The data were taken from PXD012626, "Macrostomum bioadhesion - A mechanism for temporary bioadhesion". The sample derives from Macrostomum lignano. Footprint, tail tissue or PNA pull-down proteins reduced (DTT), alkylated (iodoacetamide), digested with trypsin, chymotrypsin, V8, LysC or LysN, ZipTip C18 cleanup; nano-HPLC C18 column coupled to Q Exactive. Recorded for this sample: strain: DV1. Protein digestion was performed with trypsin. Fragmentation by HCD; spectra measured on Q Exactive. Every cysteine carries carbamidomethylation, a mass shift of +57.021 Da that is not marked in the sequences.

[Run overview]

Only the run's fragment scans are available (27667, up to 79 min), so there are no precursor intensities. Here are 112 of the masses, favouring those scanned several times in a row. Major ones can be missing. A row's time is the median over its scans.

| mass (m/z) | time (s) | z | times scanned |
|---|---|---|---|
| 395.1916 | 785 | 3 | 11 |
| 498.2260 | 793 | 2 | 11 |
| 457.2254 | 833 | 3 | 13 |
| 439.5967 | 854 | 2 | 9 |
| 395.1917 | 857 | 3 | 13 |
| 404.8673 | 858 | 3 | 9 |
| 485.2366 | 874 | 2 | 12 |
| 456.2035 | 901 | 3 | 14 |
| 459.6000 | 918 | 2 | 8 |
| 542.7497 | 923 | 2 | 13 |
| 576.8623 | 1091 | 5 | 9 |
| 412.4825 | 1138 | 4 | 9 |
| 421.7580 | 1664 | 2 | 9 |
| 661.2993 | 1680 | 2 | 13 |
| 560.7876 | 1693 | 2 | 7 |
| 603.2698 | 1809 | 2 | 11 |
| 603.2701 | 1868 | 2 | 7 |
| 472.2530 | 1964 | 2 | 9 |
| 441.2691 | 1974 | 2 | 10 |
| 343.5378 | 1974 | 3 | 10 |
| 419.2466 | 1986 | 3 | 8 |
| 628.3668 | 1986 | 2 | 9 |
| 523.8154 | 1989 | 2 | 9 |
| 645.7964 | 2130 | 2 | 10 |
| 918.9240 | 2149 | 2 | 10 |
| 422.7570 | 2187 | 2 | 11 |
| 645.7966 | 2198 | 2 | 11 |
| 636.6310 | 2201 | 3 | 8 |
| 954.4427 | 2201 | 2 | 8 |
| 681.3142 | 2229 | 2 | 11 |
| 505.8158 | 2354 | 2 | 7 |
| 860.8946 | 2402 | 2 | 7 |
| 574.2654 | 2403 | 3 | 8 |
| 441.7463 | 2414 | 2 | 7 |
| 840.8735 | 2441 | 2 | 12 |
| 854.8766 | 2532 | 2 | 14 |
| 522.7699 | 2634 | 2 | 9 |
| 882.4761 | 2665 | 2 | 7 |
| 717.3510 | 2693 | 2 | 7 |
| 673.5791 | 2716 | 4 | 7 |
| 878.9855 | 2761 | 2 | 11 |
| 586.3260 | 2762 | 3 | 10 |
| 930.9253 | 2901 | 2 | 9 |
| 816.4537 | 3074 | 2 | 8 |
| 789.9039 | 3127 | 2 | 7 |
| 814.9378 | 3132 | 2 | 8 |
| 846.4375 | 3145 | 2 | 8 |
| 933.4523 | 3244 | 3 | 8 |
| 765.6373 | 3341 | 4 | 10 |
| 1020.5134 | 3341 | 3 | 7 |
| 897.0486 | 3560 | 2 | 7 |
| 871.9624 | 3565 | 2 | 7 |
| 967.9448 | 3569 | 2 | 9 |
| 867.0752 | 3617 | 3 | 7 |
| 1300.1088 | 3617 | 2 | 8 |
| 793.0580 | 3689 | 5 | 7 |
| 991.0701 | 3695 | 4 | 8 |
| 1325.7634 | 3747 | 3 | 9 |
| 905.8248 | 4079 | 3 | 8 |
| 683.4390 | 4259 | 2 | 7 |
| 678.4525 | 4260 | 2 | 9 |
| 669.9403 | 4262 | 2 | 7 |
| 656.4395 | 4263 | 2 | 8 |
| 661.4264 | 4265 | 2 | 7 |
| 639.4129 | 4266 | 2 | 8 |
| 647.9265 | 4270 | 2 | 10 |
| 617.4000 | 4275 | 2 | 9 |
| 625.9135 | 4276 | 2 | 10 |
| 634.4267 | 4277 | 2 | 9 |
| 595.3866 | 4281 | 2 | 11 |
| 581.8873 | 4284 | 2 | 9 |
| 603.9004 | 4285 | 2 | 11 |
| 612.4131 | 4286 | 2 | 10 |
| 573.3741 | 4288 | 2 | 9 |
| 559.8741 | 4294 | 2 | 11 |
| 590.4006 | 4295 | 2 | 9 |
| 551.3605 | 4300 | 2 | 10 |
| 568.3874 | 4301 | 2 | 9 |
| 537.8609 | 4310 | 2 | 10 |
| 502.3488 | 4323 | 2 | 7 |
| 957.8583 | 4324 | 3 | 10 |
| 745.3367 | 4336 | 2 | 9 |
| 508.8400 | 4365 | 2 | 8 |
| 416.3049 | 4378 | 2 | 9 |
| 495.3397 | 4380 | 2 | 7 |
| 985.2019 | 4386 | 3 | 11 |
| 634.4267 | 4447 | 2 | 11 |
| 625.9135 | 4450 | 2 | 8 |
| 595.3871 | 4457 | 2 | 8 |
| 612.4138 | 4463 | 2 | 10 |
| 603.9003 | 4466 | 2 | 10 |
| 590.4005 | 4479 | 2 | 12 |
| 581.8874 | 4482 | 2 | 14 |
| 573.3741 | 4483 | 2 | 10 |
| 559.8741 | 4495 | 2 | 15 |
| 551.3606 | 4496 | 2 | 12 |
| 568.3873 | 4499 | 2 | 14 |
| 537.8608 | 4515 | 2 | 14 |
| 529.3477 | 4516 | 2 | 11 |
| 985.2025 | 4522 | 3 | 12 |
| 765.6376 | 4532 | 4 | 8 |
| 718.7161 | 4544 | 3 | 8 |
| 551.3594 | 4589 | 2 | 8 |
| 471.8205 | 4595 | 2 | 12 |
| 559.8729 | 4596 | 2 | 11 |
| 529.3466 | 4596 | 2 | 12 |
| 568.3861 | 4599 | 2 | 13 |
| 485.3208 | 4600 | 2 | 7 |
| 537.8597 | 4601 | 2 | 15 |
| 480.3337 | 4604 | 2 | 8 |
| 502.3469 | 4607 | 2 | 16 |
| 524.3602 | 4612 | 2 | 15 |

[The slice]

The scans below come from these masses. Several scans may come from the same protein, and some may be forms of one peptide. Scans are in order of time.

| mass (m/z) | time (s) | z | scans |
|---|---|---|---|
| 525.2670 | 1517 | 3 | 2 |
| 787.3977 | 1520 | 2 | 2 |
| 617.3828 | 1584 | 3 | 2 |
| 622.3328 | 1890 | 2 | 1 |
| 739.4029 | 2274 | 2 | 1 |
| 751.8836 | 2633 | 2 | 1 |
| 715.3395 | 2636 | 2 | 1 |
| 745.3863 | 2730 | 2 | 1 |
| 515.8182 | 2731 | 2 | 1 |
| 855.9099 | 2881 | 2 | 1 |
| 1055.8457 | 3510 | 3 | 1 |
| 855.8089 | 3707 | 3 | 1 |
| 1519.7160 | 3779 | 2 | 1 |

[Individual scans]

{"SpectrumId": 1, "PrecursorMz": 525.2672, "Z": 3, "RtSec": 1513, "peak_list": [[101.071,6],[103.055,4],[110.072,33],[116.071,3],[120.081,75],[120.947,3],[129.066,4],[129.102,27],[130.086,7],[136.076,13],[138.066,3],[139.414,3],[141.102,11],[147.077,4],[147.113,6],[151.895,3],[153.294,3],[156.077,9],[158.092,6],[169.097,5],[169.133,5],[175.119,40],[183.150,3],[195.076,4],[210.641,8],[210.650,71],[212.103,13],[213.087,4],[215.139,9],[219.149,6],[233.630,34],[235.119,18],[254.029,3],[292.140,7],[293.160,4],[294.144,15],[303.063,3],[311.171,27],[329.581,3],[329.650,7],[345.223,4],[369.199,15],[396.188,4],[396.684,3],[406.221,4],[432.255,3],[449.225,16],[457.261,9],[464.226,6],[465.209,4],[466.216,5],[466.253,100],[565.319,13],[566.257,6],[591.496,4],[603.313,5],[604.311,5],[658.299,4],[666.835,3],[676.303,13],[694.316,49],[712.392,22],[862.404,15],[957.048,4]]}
Possible identities:
#1 [+42.0106]-STPHTQPAFVPGHR: very strong
Assigned peaks:
175.119 y1
369.199 y3
466.253 y4
233.630 y4++
565.319 y5
712.392 y6
465.209 b4
566.257 b5
694.316 b6
396.188 b7++
862.404 b8
158.092 y1-NH3
449.225 y4-NH3
213.087 b2-H2O
676.303 b6-H2O
141.102 PA-CO internal
169.097 PA internal
235.119 PH internal
292.140 PGH internal
464.226 PHTQ internal
101.071 imm. Q
110.072 imm. H
120.081 imm. F

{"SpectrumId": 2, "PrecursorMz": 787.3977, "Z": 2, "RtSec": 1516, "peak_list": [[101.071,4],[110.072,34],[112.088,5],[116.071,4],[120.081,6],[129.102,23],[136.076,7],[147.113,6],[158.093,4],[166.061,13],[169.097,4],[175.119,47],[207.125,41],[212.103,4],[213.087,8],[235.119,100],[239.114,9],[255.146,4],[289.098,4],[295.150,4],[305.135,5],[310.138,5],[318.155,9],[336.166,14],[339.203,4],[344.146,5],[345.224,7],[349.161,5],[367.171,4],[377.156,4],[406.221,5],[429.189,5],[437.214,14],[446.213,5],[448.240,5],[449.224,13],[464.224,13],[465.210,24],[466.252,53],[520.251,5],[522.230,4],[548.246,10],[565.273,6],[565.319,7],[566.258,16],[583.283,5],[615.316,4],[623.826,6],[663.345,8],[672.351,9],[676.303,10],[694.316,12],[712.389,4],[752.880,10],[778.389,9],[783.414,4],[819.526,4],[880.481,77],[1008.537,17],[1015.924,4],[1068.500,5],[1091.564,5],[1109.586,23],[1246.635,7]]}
Same neutral mass as scan 1, at another charge and at about the same time. Recurring here: scan 1's b4, b5, b6, y1, y4, y5 and y6.
Possible identities:
#1 [+42.0106]-STPHTQPAFVPGHR: very strong
Assigned peaks:
175.119 y1
466.252 y4
565.319 y5
712.389 y6
880.481 y8
1008.537 y9
1109.586 y10
1246.635 y11
623.826 y11++
672.351 y12++
465.210 b4
566.258 b5
694.316 b6
158.093 y1-NH3
295.150 y2-NH3
448.240 y4-H2O
449.224 y4-NH3
615.316 y11-NH3++
663.345 y12-H2O++
213.087 b2-H2O
310.138 b3-H2O
548.246 b5-H2O
676.303 b6-H2O
437.214 a4
778.389 p-H2O++
169.097 PA internal
207.125 PH-CO internal
235.119 PH internal
239.114 HT internal
318.155 TPH-H2O internal
336.166 TPH internal
349.161 HTQ-H2O internal
367.171 HTQ internal
464.224 PHTQ internal
101.071 imm. Q
110.072 imm. H
112.088 imm. R-NH3
120.081 imm. F

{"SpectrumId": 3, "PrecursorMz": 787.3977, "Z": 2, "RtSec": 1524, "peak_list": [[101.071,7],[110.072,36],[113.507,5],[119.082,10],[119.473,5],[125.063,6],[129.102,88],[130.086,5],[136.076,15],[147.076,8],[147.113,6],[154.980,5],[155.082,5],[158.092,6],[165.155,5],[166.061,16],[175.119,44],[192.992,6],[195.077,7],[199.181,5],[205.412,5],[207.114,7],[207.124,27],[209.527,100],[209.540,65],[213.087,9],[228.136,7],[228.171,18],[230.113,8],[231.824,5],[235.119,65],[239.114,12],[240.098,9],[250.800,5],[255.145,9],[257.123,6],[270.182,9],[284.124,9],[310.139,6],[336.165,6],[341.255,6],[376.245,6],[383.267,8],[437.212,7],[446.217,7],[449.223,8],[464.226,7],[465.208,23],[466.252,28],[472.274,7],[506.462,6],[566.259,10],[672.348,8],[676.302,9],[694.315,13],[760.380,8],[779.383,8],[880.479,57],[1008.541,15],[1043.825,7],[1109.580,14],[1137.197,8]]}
The same precursor as scan 2 and at about the same time. The peaks in common include that scan's b5, b6, y1, y4, y8, y9, y10 and y12++.
Possible identities:
#1 [+42.0106]-STPHTQPAFVPGHR: strong
Assigned peaks:
175.119 y1
466.252 y4
880.479 y8
1008.541 y9
1109.580 y10
672.348 y12++
465.208 b4
566.259 b5
694.315 b6
158.092 y1-NH3
449.223 y4-NH3
213.087 b2-H2O
310.139 b3-H2O
676.302 b6-H2O
437.212 a4
336.165 TPH internal
464.226 PHTQ internal
101.071 imm. Q
110.072 imm. H

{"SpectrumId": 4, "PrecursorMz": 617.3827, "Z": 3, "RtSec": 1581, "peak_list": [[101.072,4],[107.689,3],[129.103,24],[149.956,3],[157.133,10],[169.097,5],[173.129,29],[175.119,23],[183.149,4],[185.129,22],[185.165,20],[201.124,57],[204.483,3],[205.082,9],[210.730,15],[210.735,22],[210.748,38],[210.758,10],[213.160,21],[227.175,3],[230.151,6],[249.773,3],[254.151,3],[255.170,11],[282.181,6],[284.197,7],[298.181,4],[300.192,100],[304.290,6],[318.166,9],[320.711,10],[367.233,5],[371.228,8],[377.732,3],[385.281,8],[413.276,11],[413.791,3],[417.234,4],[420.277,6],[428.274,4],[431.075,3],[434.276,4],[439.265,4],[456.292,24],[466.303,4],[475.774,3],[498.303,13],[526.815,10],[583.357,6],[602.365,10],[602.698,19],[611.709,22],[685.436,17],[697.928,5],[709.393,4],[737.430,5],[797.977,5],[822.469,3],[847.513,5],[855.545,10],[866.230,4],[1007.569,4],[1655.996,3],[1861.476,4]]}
Possible identities: unassigned

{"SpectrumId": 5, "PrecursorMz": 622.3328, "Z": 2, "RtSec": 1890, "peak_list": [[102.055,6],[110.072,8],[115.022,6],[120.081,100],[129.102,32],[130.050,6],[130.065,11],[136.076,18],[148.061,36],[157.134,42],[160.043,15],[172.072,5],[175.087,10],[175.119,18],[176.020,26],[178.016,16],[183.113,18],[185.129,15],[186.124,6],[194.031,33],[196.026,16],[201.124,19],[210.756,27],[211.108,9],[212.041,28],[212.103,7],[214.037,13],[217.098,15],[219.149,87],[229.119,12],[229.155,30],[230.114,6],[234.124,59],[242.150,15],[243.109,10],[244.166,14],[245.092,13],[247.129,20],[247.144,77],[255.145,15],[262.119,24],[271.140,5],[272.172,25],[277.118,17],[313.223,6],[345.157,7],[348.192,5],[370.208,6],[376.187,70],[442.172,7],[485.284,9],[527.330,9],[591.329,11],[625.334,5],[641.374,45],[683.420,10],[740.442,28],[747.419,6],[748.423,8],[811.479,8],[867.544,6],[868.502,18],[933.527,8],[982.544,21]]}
Possible identities:
#1 NFNGAVGVNVPR: very strong
Assigned peaks:
175.119 y1
272.172 y2
485.284 y4
641.374 y6
740.442 y7
811.479 y8
868.502 y9
982.544 y10
262.119 b2
255.145 y2-NH3
245.092 b2-NH3
234.124 a2
243.109 NGA internal
271.140 GVN internal
370.208 VGVN internal
120.081 imm. F

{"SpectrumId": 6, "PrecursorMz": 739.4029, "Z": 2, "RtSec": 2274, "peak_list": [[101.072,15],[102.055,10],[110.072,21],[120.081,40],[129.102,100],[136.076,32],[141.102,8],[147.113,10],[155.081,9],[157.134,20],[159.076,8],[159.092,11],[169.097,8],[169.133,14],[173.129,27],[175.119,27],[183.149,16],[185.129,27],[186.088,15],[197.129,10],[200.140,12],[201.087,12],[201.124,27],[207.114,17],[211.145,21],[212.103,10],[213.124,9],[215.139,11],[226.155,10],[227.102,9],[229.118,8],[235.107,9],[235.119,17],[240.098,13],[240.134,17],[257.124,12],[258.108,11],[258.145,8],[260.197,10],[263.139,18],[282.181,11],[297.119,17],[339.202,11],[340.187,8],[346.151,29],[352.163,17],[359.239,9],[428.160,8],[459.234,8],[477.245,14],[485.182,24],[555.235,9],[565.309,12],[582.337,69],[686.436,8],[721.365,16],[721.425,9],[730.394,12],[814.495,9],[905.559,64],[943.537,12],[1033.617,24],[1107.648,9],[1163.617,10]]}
Possible identities:
#1 QGAGMGAPLLPPVNR: strong
Assigned peaks:
175.119 y1
582.337 y5
905.559 y8
1033.617 y10
186.088 b2
257.124 b3
565.309 y5-NH3
240.098 b3-NH3
297.119 b4-NH3
428.160 b5-NH3
485.182 b6-NH3
555.235 b7-H2O
101.072 a1
730.394 p-H2O++
282.181 APL internal
339.202 GAPL internal

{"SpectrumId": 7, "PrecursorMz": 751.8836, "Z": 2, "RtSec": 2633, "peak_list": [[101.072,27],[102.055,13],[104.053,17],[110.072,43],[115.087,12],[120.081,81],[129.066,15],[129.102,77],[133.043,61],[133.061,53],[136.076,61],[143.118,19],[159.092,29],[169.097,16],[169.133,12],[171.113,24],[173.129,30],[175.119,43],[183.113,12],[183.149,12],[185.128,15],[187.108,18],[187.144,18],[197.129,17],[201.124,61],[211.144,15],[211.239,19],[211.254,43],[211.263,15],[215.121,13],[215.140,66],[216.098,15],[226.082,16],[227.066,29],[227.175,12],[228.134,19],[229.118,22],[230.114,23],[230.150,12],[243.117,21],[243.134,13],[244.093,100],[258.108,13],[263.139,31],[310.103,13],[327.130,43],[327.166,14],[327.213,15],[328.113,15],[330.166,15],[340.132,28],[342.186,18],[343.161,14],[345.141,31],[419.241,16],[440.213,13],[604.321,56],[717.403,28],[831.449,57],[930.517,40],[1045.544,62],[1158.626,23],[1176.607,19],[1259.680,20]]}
Possible identities:
#1 DQTLDVNLGQRPF: very strong
Assigned peaks:
263.139 y2
419.241 y3
604.321 y5
717.403 y6
831.449 y7
930.517 y8
1045.544 y9
1158.626 y10
1259.680 y11
244.093 b2
345.141 b3
226.082 b2-H2O
227.066 b2-NH3
327.130 b3-H2O
328.113 b3-NH3
440.213 b4-H2O
216.098 a2
330.166 TLD internal
101.072 imm. Q
120.081 imm. F

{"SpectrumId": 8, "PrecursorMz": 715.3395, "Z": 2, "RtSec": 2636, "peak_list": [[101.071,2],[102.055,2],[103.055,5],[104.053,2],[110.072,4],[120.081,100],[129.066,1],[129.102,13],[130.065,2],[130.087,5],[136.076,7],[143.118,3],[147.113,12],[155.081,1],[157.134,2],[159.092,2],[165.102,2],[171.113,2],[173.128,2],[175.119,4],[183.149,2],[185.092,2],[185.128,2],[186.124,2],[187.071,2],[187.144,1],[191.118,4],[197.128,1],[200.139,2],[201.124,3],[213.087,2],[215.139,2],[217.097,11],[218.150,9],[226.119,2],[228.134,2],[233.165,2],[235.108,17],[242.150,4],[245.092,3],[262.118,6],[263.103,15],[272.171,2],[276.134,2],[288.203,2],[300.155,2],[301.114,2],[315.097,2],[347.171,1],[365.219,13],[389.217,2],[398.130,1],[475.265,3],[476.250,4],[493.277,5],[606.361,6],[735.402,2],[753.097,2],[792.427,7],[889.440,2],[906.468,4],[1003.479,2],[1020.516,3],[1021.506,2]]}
Possible identities:
#1 FDFNNGELQFAK: very strong
Assigned peaks:
147.113 y1
218.150 y2
365.219 y3
493.277 y4
606.361 y5
735.402 y6
792.427 y7
906.468 y8
1020.516 y9
263.103 b2
129.102 y1-H2O
130.087 y1-NH3
200.139 y2-H2O
201.124 y2-NH3
475.265 y4-H2O
476.250 y4-NH3
889.440 y8-NH3
1003.479 y9-NH3
245.092 b2-H2O
235.108 a2
187.071 GE internal
242.150 LQ internal
262.118 FN internal
276.134 QF internal
300.155 GEL internal
301.114 NGE internal
347.171 QFA internal
389.217 LQF internal
101.071 imm. Q
102.055 imm. E
120.081 imm. F

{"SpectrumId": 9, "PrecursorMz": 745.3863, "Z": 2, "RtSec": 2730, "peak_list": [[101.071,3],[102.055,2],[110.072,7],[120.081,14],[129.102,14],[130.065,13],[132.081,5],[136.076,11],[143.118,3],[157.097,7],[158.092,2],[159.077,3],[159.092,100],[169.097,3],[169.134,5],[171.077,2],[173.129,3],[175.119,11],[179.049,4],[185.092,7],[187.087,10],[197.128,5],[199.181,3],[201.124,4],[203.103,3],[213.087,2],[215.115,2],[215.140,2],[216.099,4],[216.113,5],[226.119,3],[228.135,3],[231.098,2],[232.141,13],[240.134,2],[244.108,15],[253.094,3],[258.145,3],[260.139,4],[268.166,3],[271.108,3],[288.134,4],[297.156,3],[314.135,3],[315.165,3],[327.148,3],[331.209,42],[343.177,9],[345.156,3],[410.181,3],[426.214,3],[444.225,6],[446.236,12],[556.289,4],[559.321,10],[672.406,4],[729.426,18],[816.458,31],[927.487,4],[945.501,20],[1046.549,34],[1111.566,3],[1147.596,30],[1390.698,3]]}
Possible identities:
#1 VGWTTESGLLDVGR: very strong
Assigned peaks:
175.119 y1
232.141 y2
331.209 y3
446.236 y4
559.321 y5
672.406 y6
729.426 y7
816.458 y8
945.501 y9
1046.549 y10
1147.596 y11
1390.698 y13
157.097 b2
343.177 b3
444.225 b4
158.092 y1-NH3
215.115 y2-NH3
927.487 y9-H2O
426.214 b4-H2O
129.102 a2
185.092 TT-H2O internal
203.103 TT internal
213.087 TE-H2O internal
216.113 GW-CO internal
231.098 TE internal
240.134 SGL-H2O internal
244.108 GW internal
258.145 SGL internal
260.139 WT-CO internal
288.134 WT internal
327.148 GWT-H2O internal
345.156 GWT internal
102.055 imm. E
159.092 imm. W

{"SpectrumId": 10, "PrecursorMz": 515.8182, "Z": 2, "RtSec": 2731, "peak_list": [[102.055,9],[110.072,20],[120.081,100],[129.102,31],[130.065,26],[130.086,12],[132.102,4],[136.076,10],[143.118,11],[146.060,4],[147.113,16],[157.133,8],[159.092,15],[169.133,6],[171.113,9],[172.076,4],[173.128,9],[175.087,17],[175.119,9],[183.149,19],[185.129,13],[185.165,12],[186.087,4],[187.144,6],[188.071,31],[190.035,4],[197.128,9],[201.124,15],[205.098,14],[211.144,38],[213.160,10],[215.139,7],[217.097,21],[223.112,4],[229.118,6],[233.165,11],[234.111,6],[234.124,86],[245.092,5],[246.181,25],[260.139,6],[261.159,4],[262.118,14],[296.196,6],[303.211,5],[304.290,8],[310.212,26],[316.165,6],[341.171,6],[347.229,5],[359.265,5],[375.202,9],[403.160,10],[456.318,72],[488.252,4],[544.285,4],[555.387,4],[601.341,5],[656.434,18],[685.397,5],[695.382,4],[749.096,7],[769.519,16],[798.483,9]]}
Possible identities:
#1 NFLTVPLVK: very strong
Assigned peaks:
147.113 y1
246.181 y2
359.265 y3
456.318 y4
555.387 y5
656.434 y6
769.519 y7
262.118 b2
375.202 b3
129.102 y1-H2O
130.086 y1-NH3
245.092 b2-NH3
234.124 a2
169.133 VP-CO internal
173.128 TV-CO internal
183.149 PL-CO internal
185.165 LV-CO internal
187.144 LT-CO internal
197.128 VP internal
201.124 TV internal
211.144 PL internal
213.160 LV internal
215.139 LT internal
233.165 FL-CO internal
261.159 FL internal
310.212 VPL internal
120.081 imm. F

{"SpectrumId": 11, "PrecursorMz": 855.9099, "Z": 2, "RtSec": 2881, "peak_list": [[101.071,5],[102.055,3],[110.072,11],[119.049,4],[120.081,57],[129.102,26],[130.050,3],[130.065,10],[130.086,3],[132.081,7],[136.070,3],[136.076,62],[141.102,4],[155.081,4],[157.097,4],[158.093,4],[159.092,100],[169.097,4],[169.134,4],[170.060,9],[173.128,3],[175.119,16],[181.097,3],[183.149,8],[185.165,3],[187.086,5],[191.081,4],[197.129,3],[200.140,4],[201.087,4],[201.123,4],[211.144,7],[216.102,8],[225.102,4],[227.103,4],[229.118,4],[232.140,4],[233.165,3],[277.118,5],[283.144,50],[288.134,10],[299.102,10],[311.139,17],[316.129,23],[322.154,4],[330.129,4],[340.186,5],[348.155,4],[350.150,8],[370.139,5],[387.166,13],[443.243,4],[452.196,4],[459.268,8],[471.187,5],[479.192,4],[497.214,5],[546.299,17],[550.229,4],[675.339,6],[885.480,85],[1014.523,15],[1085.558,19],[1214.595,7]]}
Possible identities:
#1 FYWEAEPLESGGLGR: very strong
Assigned peaks:
175.119 y1
232.140 y2
459.268 y5
546.299 y6
675.339 y7
885.480 y9
443.243 y9++
1014.523 y10
1085.558 y11
1214.595 y12
311.139 b2
497.214 b3
158.093 y1-NH3
283.144 a2
183.149 PL-CO internal
201.087 EA internal
211.144 PL internal
227.103 EP internal
288.134 WE-CO internal
316.129 WE internal
322.154 YW-CO internal
330.129 EAE internal
340.186 EPL internal
350.150 YW internal
387.166 WEA internal
479.192 YWE internal
550.229 YWEA internal
102.055 imm. E
120.081 imm. F
136.076 imm. Y
159.092 imm. W

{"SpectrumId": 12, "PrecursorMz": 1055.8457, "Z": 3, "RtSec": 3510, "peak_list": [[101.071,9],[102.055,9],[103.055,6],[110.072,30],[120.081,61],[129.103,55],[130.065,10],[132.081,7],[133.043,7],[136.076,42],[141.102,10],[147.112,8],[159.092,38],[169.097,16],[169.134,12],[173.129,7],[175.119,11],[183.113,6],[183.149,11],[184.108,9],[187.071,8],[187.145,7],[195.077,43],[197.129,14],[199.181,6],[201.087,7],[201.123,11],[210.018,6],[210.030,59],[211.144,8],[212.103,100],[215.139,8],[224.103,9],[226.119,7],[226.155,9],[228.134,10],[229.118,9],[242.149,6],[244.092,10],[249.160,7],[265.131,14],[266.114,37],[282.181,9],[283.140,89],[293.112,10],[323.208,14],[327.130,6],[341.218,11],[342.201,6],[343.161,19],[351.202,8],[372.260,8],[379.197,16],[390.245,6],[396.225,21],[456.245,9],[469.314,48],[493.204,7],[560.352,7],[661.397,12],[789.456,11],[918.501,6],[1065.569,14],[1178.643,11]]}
Possible identities:
#1 NPAIYEEGGEEDDILNDIIFEQTGLSRK: strong
Assigned peaks:
147.112 y1
390.245 y3
560.352 y5
661.397 y6
789.456 y7
918.501 y8
1065.569 y9
1178.643 y10
212.103 b2
283.140 b3
396.225 b4
129.103 y1-H2O
195.077 b2-NH3
265.131 b3-H2O
266.114 b3-NH3
379.197 b4-NH3
184.108 a2
141.102 PA-CO internal
169.097 PA internal
173.129 LS-CO internal
183.113 LS-H2O internal
187.071 EG internal
201.123 LS internal
228.134 LN internal
229.118 DI internal
244.092 EGG internal
282.181 PAI internal
293.112 YE internal
341.218 ILN internal
342.201 DIL internal
343.161 LND internal
456.245 DILN internal
101.071 imm. Q
102.055 imm. E
120.081 imm. F
136.076 imm. Y

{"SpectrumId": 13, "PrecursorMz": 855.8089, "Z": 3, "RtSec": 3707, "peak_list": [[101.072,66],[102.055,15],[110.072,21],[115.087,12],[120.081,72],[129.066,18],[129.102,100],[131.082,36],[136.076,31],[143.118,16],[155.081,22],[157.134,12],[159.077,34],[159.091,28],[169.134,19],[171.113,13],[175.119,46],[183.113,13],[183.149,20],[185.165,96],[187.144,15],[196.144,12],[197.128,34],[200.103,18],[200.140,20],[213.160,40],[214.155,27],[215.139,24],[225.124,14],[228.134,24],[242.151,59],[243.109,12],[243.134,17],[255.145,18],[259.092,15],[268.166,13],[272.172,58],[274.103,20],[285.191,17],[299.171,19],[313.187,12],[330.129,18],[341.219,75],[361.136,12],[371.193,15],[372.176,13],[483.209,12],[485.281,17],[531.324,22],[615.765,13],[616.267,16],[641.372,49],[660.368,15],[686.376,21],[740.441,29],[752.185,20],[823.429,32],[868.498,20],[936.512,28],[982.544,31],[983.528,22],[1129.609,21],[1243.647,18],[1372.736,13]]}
Against scan 5, the neutral mass is about 1321.75 Da heavier. The peaks in common include scan 5's y1, y2, y4, y6, y7, y9 and y10.
Possible identities:
#1 VLQLEEAVGAAIKNFNGAVGVNVPR: very strong
Assigned peaks:
175.119 y1
272.172 y2
485.281 y4
641.372 y6
740.441 y7
868.498 y9
982.544 y10
1129.609 y11
1243.647 y12
686.376 y13++
213.160 b2
341.219 b3
255.145 y2-NH3
983.528 y20-NH3++
185.165 a2
200.103 GAA internal
228.134 AVG internal
243.109 NGA internal
299.171 AVGA internal
313.187 VNV internal
330.129 EEA internal
371.193 QLE internal
372.176 LEE internal
101.072 imm. Q
102.055 imm. E
120.081 imm. F
Probably mixed in: SADSPDDKTANQLATILYEAATLR (3+), giving b2 159.077, b3 274.103, b4 361.136, y5 531.324, y6 660.368, y7 823.429, y8 936.512

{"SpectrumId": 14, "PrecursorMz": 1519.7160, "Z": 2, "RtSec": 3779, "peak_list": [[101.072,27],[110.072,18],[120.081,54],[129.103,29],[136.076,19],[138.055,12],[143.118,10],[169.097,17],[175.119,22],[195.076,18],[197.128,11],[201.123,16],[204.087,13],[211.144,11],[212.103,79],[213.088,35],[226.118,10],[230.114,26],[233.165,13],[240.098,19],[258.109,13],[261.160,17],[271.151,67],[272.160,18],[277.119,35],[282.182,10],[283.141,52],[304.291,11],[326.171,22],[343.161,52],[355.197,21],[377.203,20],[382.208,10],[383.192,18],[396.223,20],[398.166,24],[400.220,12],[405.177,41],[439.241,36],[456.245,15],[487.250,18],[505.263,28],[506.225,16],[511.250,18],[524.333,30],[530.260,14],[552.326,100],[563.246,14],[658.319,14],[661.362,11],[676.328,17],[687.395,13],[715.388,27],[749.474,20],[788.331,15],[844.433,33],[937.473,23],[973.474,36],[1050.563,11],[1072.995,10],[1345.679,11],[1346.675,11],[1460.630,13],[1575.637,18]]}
Possible identities:
#1 NPAIYEEGGEEDDILNDIIFEQTGLSR picked at isotope +1: moderate
Assigned peaks:
175.119 y1
661.362 y6
937.473 y8
1050.563 y9
212.103 b2
283.141 b3
396.223 b4
195.076 b2-NH3
272.160 TGL internal
282.182 PAI internal
343.161 LND internal
400.220 QTGL internal
405.177 FEQ internal
456.245 DILN internal
506.225 FEQT internal
101.072 imm. Q
120.081 imm. F
136.076 imm. Y

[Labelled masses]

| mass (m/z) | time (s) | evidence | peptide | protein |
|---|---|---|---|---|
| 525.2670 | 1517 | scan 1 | [+42.0106]-STPHTQPAFVPGHR | UTP--glucose-1-phosphate uridylyltransferase (A0A1I8GBX9) |
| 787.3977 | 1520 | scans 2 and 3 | [+42.0106]-STPHTQPAFVPGHR | UTP--glucose-1-phosphate uridylyltransferase (A0A1I8GBX9) |
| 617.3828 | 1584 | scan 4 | unknown | - |
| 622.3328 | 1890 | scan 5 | NFNGAVGVNVPR | UTP--glucose-1-phosphate uridylyltransferase (A0A1I8GBX9) |
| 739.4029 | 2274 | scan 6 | QGAGMGAPLLPPVNR | B30.2/SPRY domain-containing protein (A0A1I8IMI9) |
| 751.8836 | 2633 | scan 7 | DQTLDVNLGQRPF | B30.2/SPRY domain-containing protein (A0A1I8IMI9) |
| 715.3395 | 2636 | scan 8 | FDFNNGELQFAK | B30.2/SPRY domain-containing protein (A0A1I8IMI9) |
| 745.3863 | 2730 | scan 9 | VGWTTESGLLDVGR | B30.2/SPRY domain-containing protein (A0A1I8IMI9) |
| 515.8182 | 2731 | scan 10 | NFLTVPLVK | UTP--glucose-1-phosphate uridylyltransferase (A0A1I8GBX9) |
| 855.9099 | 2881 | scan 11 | FYWEAEPLESGGLGR | B30.2/SPRY domain-containing protein (A0A1I8IMI9) |
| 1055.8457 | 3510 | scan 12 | NPAIYEEGGEEDDILNDIIFEQTGLSRK | B30.2/SPRY domain-containing protein (A0A1I8IMI9) |
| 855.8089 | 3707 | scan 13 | VLQLEEAVGAAIKNFNGAVGVNVPR | UTP--glucose-1-phosphate uridylyltransferase (A0A1I8GBX9) |
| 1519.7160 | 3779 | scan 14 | NPAIYEEGGEEDDILNDIIFEQTGLSR picked at isotope +1 (uncertain) | B30.2/SPRY domain-containing protein (A0A1I8IMI9), if the peptide is right |

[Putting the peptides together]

- Scans 1, 2, 3, 5, 10 and 13: 4 peptides of UTP--glucose-1-phosphate uridylyltransferase (A0A1I8GBX9). These scans cover residues 321-334, 400-424 and 458-466 of its 543 residues.
- Scans 6, 7, 8, 9, 11 and 12: 6 peptides of B30.2/SPRY domain-containing protein (A0A1I8IMI9). These scans cover residues 293-307, 595-623, 669-680, 709-721 and 931-958 of its 1420 residues. Scan 14 may belong here too.